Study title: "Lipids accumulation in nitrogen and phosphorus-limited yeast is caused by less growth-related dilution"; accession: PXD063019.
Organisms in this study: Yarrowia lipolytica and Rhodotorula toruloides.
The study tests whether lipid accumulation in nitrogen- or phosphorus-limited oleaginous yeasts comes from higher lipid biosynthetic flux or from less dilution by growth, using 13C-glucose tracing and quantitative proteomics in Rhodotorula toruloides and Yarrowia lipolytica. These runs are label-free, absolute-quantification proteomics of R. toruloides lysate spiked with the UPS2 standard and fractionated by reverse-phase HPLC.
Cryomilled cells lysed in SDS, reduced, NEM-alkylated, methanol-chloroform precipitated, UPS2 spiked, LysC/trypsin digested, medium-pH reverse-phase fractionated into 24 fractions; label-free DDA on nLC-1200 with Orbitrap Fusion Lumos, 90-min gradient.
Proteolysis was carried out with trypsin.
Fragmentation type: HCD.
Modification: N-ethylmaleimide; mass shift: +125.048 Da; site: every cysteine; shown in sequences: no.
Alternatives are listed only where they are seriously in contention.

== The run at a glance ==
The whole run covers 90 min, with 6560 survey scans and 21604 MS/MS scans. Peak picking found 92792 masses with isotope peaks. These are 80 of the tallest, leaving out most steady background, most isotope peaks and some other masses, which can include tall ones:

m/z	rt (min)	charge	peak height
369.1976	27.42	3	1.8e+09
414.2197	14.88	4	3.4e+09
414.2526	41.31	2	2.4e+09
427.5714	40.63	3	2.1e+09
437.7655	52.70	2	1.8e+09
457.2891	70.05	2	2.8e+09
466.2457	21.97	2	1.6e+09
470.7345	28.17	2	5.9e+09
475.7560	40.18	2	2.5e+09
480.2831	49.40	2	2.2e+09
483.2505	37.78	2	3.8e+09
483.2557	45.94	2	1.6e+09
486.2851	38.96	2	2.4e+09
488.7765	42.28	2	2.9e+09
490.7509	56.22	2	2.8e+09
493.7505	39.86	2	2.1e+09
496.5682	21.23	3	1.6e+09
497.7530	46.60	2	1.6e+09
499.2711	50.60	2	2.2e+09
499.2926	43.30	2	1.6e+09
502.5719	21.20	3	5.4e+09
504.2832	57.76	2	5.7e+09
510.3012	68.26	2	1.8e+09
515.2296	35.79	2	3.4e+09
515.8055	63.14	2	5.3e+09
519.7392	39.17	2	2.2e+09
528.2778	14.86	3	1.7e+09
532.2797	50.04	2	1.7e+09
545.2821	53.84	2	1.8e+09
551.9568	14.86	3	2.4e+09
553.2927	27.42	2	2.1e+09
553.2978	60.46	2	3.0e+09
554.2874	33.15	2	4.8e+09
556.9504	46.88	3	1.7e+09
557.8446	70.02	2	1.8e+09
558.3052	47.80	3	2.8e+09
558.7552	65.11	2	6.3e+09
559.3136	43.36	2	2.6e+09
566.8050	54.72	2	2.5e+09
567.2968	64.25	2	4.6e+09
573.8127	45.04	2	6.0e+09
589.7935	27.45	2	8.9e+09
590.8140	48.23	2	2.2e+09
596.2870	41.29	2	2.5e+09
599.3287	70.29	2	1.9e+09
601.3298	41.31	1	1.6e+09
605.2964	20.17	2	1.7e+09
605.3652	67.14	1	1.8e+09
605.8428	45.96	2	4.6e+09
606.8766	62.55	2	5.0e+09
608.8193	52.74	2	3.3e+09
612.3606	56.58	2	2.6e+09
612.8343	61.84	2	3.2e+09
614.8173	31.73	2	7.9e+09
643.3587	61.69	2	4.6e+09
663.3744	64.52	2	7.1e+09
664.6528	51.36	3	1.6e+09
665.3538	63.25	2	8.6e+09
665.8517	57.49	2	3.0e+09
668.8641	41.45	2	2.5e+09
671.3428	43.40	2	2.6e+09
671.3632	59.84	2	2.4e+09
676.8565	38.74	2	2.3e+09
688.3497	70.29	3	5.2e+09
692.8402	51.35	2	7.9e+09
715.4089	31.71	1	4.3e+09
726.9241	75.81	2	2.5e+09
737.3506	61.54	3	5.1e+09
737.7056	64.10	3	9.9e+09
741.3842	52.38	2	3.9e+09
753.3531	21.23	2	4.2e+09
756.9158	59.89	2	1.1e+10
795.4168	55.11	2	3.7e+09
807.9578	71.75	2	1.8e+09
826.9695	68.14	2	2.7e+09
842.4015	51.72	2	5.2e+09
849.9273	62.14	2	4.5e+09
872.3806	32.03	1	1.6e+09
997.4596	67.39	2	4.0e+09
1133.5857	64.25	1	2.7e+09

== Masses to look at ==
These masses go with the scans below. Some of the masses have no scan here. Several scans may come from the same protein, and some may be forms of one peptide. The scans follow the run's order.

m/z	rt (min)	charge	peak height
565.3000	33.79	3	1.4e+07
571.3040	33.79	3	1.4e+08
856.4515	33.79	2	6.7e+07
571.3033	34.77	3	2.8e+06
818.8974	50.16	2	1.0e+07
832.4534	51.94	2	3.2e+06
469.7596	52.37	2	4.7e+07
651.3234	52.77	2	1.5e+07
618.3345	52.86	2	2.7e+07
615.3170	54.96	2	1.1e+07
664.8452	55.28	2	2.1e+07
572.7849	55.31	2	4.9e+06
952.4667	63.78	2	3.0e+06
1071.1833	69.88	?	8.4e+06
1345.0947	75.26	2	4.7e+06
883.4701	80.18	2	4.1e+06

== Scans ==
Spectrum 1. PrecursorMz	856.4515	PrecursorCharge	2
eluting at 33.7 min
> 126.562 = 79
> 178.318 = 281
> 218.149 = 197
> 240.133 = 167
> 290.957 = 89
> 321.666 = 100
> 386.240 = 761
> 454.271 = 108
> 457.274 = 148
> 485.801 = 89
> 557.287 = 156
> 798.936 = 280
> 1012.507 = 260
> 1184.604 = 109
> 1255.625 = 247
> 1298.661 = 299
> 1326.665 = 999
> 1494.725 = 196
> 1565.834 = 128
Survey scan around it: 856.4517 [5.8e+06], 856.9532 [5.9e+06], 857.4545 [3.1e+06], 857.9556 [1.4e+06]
What each peak is:
218.149 y2
240.133 int AAP
386.240 y4
457.274 y5
557.287 b11^2
798.936 y17^2
1012.507 b10
1184.604 b12
1255.625 b13
1298.661 a14
1326.665 b14
Rank 1: DRVVVEGAADTAAAPAAK (90%)
From: Arf-GAP domain-containing protein (AAT19DRAFT_9902, A0A2T0A198)

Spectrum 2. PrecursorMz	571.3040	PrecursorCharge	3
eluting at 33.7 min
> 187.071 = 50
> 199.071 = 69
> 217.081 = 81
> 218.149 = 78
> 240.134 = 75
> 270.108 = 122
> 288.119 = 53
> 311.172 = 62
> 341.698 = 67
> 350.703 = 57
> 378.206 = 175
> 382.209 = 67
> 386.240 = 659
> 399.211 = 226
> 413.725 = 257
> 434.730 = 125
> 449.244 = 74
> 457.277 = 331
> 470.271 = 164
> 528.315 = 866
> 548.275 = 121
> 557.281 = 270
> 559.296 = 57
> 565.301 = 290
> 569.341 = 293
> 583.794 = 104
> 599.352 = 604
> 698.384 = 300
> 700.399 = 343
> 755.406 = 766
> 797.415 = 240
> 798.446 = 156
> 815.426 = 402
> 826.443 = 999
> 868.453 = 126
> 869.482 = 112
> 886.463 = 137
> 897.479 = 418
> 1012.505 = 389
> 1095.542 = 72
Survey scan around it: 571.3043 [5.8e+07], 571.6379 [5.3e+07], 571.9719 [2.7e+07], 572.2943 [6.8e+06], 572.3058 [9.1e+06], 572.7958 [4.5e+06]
Same neutral mass as scan 1, in a different charge state and at about the same time. The peaks in common include that scan's b10, b11^2, y2, y4 and y5.
What each peak is:
187.071 int EG
199.071 int DT-H2O
217.081 int DT
218.149 y2
240.134 int AAP
270.108 int ADT-H2O
288.119 int ADT
311.172 int AAAP
341.698 y8-H2O^2
350.703 y8^2
378.206 b7^2
386.240 y4
399.211 y9-H2O^2
413.725 b8^2
434.730 y10-H2O^2
449.244 b9^2
457.277 y5
470.271 b4
528.315 y6
548.275 b11-H2O^2
557.281 b11^2
565.301 parent-H2O^3
569.341 b5
583.794 b12-H2O^2
599.352 y7
698.384 b6
700.399 y8
755.406 b7
797.415 y9-H2O
798.446 a8
815.426 y9
826.443 b8
868.453 y10-H2O
869.482 a9
886.463 y10
897.479 b9
1012.505 b10
1095.542 b11-H2O
Rank 1: DRVVVEGAADTAAAPAAK (99%)
From: Arf-GAP domain-containing protein (AAT19DRAFT_9902, A0A2T0A198)

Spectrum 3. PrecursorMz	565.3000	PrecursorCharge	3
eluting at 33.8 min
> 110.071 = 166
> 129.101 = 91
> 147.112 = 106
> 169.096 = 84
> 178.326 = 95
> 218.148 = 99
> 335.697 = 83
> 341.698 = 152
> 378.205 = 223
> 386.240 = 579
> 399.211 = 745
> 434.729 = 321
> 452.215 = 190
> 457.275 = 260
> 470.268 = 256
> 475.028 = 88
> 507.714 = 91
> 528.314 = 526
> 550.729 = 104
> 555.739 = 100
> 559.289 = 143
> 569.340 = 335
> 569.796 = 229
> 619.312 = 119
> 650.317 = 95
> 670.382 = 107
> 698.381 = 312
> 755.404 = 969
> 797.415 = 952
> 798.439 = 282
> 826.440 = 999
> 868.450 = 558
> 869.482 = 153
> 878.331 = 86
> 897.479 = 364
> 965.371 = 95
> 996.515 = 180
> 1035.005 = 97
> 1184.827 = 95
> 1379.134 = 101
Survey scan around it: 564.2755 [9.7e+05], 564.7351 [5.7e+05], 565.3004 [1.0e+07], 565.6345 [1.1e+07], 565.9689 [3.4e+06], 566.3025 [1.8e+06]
Relative to scan 1, this peptide measures about 18.01 Da lighter. Recurring here: that scan's y2, y4 and y5.
What each peak is:
129.101 y1-H2O
147.112 y1
169.096 int AP
218.148 y2
341.698 y8^2
378.205 b7^2
386.240 y4
399.211 y9^2
434.729 y10^2
457.275 y5
470.268 b4
528.314 y6
569.340 b5
619.312 b13^2
698.381 b6
755.404 b7
797.415 y9
826.440 b8
868.450 y10
869.482 a9
897.479 b9
996.515 y12
Rank 1: DRVVVEGAADT(-18.01)AAAPAAK (65%) / DRVVVEGAAD(-18.01)TAAAPAAK (25%)
From: Arf-GAP domain-containing protein (AAT19DRAFT_9902, A0A2T0A198)

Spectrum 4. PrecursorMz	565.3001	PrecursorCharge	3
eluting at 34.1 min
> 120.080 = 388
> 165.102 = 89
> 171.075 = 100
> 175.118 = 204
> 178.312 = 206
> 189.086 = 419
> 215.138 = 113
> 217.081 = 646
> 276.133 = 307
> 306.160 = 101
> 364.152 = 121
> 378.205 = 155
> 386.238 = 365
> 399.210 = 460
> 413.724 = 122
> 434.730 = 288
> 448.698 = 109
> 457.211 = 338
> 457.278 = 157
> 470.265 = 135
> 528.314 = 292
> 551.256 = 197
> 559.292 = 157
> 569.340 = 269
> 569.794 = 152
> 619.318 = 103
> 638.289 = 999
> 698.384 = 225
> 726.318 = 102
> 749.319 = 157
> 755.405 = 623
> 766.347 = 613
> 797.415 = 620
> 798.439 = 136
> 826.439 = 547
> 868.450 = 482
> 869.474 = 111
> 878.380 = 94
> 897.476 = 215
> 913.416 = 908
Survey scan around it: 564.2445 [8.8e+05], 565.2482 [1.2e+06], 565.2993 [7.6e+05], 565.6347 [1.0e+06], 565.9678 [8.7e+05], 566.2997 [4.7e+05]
Against scan 2, the neutral mass is about 18.01 Da lighter. Shared peaks include that scan's b7, b7^2, b8, b8^2, b9, y4, y5 and y6. Moved by the same mass: scan 2's y9 to 797.415, y10 to 868.450.
What each peak is:
378.205 b7^2
386.238 y4
399.210 y9^2
413.724 b8^2
434.730 y10^2
457.278 y5
528.314 y6
559.292 parent-H2O^3
569.340 b5
619.318 b13^2
698.384 b6
755.405 b7
797.415 y9
826.439 b8
868.450 y10
897.476 b9
Rank 1: DRVVVEGAADT(-18.01)AAAPAAK (50%) / DRVVVEGAAD(-18.01)TAAAPAAK (40%)
From: Arf-GAP domain-containing protein (AAT19DRAFT_9902, A0A2T0A198)

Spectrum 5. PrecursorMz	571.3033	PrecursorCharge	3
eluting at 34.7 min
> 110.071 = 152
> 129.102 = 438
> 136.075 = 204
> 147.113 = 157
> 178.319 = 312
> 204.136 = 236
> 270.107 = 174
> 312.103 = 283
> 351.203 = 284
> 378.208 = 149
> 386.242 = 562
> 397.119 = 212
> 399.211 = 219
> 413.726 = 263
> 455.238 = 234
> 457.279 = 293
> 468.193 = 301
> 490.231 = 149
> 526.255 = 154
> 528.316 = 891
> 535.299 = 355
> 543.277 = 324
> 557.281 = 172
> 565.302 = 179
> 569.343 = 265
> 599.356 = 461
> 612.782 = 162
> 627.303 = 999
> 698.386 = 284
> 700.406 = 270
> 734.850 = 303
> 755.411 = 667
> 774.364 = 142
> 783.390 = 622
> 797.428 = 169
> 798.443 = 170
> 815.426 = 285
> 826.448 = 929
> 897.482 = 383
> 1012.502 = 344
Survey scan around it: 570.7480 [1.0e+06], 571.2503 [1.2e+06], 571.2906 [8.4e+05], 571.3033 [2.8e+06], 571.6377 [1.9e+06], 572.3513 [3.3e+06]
The same neutral mass as scan 1, in a different charge state. Recurring here: scan 1's b10, b11^2, y4 and y5.
What each peak is:
129.102 y1-H2O
147.113 y1
378.208 b7^2
386.242 y4
399.211 y9-H2O^2
413.726 b8^2
457.279 y5
528.316 y6
557.281 b11^2
565.302 parent-H2O^3
569.343 b5
599.356 y7
698.386 b6
700.406 y8
755.411 b7
783.390 b17^2
797.428 y9-H2O
815.426 y9
826.448 b8
897.482 b9
1012.502 b10
Rank 1: DRVVVEGAADTAAAPAAK (99%)
From: Arf-GAP domain-containing protein (AAT19DRAFT_9902, A0A2T0A198)

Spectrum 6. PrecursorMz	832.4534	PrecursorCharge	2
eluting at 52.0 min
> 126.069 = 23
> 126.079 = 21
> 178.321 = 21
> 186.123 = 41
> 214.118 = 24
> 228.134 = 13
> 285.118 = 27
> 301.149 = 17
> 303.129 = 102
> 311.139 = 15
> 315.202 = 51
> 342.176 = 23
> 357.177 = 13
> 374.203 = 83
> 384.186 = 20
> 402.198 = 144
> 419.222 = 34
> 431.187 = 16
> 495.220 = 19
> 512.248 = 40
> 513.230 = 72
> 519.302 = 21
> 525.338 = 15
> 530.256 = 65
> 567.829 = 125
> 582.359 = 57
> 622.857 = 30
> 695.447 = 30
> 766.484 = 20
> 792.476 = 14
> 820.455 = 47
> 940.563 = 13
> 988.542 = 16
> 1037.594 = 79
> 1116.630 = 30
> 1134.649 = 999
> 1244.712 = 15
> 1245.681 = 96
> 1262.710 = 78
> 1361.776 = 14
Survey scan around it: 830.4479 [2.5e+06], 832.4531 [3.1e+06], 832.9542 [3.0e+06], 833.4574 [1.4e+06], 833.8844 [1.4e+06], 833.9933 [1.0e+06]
What each peak is:
186.123 int NV-CO
214.118 int NV
228.134 int VQ
285.118 b3-H2O
301.149 int SNV
303.129 b3
315.202 y3
342.176 int NVQ
374.203 a4
384.186 b4-H2O
402.198 b4
512.248 b5-H2O
513.230 b5-NH3
519.302 y11^2
525.338 y5
530.256 b5
567.829 y12^2
582.359 y6
622.857 y13-H2O^2
695.447 y7
766.484 y8
1037.594 y11
1116.630 y12-H2O
1134.649 y12
1245.681 y13-NH3
1262.710 y13
1361.776 y14
Rank 1: TSNVQPPSSALGPLPAK (99%)
From: Palmitoyltransferase (AAT19DRAFT_11251, A0A2S9ZXM3)

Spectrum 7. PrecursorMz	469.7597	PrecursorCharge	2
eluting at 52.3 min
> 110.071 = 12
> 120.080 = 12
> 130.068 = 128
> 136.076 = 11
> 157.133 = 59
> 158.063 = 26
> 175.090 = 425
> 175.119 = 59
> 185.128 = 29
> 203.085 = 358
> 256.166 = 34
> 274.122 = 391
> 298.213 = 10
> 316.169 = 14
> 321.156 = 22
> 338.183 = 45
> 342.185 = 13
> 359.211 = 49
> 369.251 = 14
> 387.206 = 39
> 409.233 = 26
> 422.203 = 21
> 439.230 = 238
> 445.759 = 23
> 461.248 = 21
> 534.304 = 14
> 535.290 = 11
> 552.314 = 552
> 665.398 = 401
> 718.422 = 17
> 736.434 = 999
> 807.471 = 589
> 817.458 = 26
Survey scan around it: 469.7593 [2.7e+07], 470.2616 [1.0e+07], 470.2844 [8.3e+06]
What each peak is:
136.076 Imm-Y
157.133 int AL-CO
175.090 a2
175.119 y1
185.128 int AL
203.085 b2
256.166 int AAL
274.122 b3
298.213 int ALL
321.156 y2-NH3
338.183 y2
359.211 a4
369.251 int AALL
387.206 b4
422.203 y3-NH3
439.230 y3
461.248 parent-NH3^2
534.304 y4-H2O
535.290 y4-NH3
552.314 y4
665.398 y5
718.422 y6-H2O
736.434 y6
807.471 y7
Rank 1: MAALLTYR (99%)
From: Alpha/Beta hydrolase fold (AAT19DRAFT_12513, A0A2T0AGH7)

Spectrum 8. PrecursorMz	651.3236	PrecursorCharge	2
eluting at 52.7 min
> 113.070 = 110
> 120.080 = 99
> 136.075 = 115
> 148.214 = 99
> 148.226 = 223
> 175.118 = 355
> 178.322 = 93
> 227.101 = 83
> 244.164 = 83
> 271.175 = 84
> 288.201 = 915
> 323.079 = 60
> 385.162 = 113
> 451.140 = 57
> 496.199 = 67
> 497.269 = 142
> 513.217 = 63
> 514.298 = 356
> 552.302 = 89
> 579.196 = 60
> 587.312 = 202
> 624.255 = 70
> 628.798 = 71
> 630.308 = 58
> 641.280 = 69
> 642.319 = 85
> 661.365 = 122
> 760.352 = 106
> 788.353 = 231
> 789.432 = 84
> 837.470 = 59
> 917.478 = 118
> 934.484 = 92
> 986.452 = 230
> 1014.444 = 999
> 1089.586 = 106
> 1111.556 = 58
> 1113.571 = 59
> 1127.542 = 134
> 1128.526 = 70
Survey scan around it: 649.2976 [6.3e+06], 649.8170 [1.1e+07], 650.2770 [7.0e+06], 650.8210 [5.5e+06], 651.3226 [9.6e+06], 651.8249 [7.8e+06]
What each peak is:
120.080 Imm-F
175.118 y1
227.101 int PE
271.175 y2-NH3
288.201 y2
385.162 b2
496.199 b3-NH3
497.269 y4-NH3
513.217 b3
514.298 y4
624.255 b4-NH3
641.280 b4
642.319 parent-H2O^2
661.365 y5
760.352 a5
788.353 b5
789.432 y6
917.478 y7
986.452 a7
1014.444 b7
1127.542 b8
Rank 1: CRQQFPELR (99%)
From: XAP5, circadian clock regulator-domain containing protein (AAT19DRAFT_16033, A0A2T0A5N5)

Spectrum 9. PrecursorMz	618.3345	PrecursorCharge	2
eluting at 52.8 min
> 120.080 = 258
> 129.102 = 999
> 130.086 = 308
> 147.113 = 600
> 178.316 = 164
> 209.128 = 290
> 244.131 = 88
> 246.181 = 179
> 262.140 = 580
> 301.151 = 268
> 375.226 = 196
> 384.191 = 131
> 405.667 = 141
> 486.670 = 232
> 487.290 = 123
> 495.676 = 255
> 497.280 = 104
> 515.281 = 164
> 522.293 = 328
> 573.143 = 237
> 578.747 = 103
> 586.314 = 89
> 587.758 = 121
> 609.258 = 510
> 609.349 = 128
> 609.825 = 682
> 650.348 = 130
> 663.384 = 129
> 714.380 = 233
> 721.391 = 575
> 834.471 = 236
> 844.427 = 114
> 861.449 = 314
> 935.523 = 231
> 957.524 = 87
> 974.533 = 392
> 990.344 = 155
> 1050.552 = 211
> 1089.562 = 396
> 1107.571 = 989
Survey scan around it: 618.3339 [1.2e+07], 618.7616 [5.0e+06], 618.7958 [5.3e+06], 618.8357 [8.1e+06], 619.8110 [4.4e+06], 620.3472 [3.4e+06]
What each peak is:
120.080 Imm-F
129.102 y1-H2O
130.086 y1-NH3
147.113 y1
244.131 y2-H2O
262.140 y2
301.151 b3
375.226 y3
384.191 b4-H2O
487.290 a5
497.280 b5-H2O
515.281 b5
522.293 y4
586.314 b6
609.825 parent-NH3^2
650.348 y5
714.380 b7
721.391 y6
834.471 y7
844.427 b8-NH3
861.449 b8
935.523 y8
974.533 b9
1050.552 y9
1089.562 b10
1107.571 y10
Rank 1: KGDTIAQFLDK (99%)
From: XAP5, circadian clock regulator-domain containing protein (AAT19DRAFT_16033, A0A2T0A5N5)

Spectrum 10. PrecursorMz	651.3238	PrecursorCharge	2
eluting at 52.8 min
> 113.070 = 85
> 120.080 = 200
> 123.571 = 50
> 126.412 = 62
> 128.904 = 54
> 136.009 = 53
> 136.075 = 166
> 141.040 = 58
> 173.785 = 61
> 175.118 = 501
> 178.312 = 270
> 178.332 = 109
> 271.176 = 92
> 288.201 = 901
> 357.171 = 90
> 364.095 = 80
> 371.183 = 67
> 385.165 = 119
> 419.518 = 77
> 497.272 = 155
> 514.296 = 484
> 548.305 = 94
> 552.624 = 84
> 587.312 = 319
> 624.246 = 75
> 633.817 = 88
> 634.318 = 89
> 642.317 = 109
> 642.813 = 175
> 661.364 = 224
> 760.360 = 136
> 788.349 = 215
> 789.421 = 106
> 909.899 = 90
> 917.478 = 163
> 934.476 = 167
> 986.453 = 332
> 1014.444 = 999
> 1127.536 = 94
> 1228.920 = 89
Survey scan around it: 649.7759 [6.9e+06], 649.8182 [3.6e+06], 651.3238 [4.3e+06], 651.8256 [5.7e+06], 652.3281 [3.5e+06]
The same precursor as scan 8 and at about the same time. Recurring here: scan 8's b7, b8, y1, y2, y4, y5, y6 and y7.
What each peak is:
120.080 Imm-F
175.118 y1
271.176 y2-NH3
288.201 y2
357.171 a2
385.165 b2
497.272 y4-NH3
514.296 y4
624.246 b4-NH3
642.317 parent-H2O^2
642.813 parent-NH3^2
661.364 y5
788.349 b5
789.421 y6
917.478 y7
986.453 a7
1014.444 b7
1127.536 b8
Rank 1: CRQQFPELR (99%)
From: XAP5, circadian clock regulator-domain containing protein (AAT19DRAFT_16033, A0A2T0A5N5)

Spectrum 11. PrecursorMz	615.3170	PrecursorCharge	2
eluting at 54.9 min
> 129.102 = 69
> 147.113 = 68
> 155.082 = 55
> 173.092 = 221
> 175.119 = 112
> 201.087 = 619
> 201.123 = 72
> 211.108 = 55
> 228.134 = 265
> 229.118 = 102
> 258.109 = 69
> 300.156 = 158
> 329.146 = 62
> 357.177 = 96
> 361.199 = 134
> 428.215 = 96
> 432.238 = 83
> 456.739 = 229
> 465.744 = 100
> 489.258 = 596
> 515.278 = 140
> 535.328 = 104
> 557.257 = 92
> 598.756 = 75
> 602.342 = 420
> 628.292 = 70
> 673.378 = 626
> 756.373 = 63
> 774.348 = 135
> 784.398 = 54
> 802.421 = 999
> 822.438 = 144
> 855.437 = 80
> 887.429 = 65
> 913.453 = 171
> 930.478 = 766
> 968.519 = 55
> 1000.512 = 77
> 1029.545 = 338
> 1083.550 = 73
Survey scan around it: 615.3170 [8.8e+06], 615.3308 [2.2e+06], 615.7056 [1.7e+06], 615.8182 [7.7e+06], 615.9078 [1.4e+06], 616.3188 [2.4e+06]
What each peak is:
173.092 a2
175.119 y1
201.087 b2
201.123 int EV-CO
211.108 int EV-H2O
228.134 int VQ
229.118 int EV
258.109 int QE
300.156 b3
329.146 int QEA
357.177 int EVQ
361.199 y2
428.215 b4
432.238 y3
456.739 y8-H2O^2
465.744 y8^2
489.258 y4
515.278 y9^2
557.257 b5
602.342 y5
628.292 b6
673.378 y6
802.421 y7
913.453 y8-NH3
930.478 y8
1029.545 y9
Rank 1: AEVQEALGAWR (99%)
From: BY PROTMAP: gi|342319092|gb|EGU11043.1| Ras-related GTP-binding protein C [Rhodotorula glutinis ATCC 204091] (FGENESH: predicted gene_3.152, A0A0K3CBD5)

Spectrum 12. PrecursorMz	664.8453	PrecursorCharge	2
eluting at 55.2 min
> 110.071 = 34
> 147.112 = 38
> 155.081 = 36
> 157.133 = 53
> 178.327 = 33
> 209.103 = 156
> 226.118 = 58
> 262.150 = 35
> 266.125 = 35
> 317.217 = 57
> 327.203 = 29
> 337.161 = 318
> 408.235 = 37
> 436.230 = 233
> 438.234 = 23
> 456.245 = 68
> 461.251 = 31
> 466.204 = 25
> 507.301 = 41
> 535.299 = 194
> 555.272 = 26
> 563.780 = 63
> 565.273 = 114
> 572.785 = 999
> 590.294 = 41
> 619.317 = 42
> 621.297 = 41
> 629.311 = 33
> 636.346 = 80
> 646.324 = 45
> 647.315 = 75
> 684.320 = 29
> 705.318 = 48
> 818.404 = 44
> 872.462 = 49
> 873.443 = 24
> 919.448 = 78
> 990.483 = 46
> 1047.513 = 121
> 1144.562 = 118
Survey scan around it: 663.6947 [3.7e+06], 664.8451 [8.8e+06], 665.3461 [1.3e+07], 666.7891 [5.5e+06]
What each peak is:
147.112 y1
155.081 int PG
157.133 a2
226.118 int PGA
461.251 y3
563.780 y10-H2O^2
572.785 y10^2
590.294 y4
705.318 y5
818.404 y6
919.448 y7
990.483 y8
1047.513 y9
1144.562 y10
Rank 1: ALPGATIDEWQK (99%)
From: Putative ATP binding protein (AAT19DRAFT_8944, A0A2T0AIP2)

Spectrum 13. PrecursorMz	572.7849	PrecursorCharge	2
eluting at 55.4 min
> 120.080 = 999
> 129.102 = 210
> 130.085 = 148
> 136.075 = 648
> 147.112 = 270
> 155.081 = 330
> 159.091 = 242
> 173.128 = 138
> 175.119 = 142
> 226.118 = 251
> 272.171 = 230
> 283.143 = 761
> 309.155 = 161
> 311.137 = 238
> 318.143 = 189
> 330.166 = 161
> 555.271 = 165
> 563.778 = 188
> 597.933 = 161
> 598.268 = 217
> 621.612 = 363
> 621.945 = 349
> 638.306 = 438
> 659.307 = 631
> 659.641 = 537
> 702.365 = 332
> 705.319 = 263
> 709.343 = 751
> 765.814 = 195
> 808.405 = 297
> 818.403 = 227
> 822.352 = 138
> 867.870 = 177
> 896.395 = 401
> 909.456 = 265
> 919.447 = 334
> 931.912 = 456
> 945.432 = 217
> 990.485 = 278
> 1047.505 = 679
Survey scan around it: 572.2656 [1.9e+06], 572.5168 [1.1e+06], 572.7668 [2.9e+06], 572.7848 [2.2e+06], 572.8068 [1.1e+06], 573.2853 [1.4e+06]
Compared with scan 12, this peptide measures about 184.12 Da lighter. The two peak together, so the shorter may have broken off the longer in the ion source. Recurring here: scan 12's y1, y5, y6, y7, y8 and y9.
What each peak is:
129.102 y1-H2O
130.085 y1-NH3
147.112 y1
155.081 b2
159.091 Imm-W
226.118 b3
309.155 b4-H2O
330.166 int TID
555.271 b6
563.778 parent-H2O^2
705.319 y5
818.403 y6
919.447 y7
990.485 y8
1047.505 y9
Rank 1: PGATIDEWQK (99%)
From: Putative ATP binding protein (AAT19DRAFT_8944, A0A2T0AIP2)

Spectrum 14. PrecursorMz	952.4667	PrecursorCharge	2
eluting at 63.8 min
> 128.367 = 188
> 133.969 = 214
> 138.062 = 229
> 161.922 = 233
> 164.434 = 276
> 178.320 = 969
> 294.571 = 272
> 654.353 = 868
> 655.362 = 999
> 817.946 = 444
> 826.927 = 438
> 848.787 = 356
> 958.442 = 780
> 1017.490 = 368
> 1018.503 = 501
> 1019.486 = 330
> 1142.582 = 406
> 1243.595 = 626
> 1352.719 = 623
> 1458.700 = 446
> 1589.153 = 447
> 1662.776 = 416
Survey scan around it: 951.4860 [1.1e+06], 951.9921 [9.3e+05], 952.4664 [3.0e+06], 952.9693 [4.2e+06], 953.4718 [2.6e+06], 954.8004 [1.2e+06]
What each peak is:
958.442 y8
1243.595 y11
1458.700 y14
1662.776 y16
Rank 1: LQGFSGATAISSNQYFGR (60%)
From: Arf-GAP domain-containing protein (AAT19DRAFT_9902, A0A2T0A198), if the peptide is right

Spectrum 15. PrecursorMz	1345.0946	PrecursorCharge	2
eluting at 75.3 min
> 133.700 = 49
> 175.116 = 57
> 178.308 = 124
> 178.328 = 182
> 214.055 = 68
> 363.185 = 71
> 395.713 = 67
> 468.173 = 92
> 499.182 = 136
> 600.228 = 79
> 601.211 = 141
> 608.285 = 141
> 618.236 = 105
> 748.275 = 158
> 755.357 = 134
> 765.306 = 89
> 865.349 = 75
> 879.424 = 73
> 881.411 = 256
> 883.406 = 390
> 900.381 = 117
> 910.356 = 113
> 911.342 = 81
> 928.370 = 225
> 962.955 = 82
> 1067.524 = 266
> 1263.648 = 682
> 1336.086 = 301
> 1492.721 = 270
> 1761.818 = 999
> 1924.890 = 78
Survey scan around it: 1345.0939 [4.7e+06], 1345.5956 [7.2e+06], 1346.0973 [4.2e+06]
What each peak is:
175.116 y1
600.228 b6-H2O
601.211 b6-NH3
608.285 y6
618.236 b6
748.275 b7-NH3
755.357 y7
765.306 b7
881.411 y18^2
883.406 y8
910.356 b8-H2O
911.342 b8-NH3
928.370 b8
962.955 y19^2
1067.524 y10
1263.648 y12
1336.086 parent-H2O^2
1492.721 y15
1761.818 y18
1924.890 y19
Rank 1: QGDTTDFYPGDGGDPVAIQFSGSMAR (90%)
From: Secreted protein (AAT19DRAFT_9584, A0A2T0A2M5)

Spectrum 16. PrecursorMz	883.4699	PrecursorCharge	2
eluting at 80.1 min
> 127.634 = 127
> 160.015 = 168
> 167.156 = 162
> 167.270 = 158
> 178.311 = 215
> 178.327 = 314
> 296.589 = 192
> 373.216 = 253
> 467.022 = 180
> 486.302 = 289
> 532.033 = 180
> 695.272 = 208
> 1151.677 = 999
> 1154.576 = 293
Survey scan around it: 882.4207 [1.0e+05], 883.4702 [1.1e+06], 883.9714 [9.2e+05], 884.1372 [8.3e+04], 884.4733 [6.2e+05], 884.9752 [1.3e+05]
What each peak is:
373.216 y3
486.302 y4
1151.677 y10
Rank 1: EAGEDLPENVLLLPTR (60%)
From: Peroxisomal ATPase PEX6 (AAT19DRAFT_10571, A0A2S9ZZ64), if the peptide is right

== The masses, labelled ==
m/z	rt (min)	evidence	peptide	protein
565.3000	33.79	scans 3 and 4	DRVVVEGAADT(-18.01)AAAPAAK (site uncertain)	Arf-GAP domain-containing protein (A0A2T0A198)
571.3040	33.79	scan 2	DRVVVEGAADTAAAPAAK	Arf-GAP domain-containing protein (A0A2T0A198)
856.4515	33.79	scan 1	DRVVVEGAADTAAAPAAK	Arf-GAP domain-containing protein (A0A2T0A198)
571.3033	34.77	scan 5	DRVVVEGAADTAAAPAAK	Arf-GAP domain-containing protein (A0A2T0A198)
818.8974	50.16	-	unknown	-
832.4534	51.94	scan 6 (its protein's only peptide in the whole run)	TSNVQPPSSALGPLPAK	Palmitoyltransferase (A0A2S9ZXM3) (rests on one peptide)
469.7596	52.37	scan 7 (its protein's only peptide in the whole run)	MAALLTYR	Alpha/Beta hydrolase fold (A0A2T0AGH7) (rests on one peptide)
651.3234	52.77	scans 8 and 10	CRQQFPELR	XAP5, circadian clock regulator-domain containing protein (A0A2T0A5N5)
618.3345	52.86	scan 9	KGDTIAQFLDK	XAP5, circadian clock regulator-domain containing protein (A0A2T0A5N5)
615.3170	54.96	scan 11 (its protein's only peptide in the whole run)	AEVQEALGAWR	BY PROTMAP: gi|342319092|gb|EGU11043.1| Ras-related GTP-binding protein C [Rhodotorula glutinis ATCC 204091] (A0A0K3CBD5) (rests on one peptide)
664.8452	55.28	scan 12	ALPGATIDEWQK	Putative ATP binding protein (A0A2T0AIP2)
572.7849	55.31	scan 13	PGATIDEWQK	Putative ATP binding protein (A0A2T0AIP2)
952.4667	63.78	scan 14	LQGFSGATAISSNQYFGR (uncertain)	Arf-GAP domain-containing protein (A0A2T0A198), if the peptide is right
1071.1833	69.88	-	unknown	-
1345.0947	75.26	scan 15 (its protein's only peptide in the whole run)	QGDTTDFYPGDGGDPVAIQFSGSMAR	Secreted protein (A0A2T0A2M5) (rests on one peptide)
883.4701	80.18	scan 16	EAGEDLPENVLLLPTR (uncertain)	Peroxisomal ATPase PEX6 (A0A2S9ZZ64), if the peptide is right

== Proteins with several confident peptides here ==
- Scans 8, 9 and 10: 2 peptides of XAP5, circadian clock regulator-domain containing protein (AAT19DRAFT_16033, A0A2T0A5N5). These scans cover residues 207-226 of its 325 residues.
- Scans 12 and 13: 2 peptides of Putative ATP binding protein (AAT19DRAFT_8944, A0A2T0AIP2). These scans cover residues 571-582 of its 656 residues.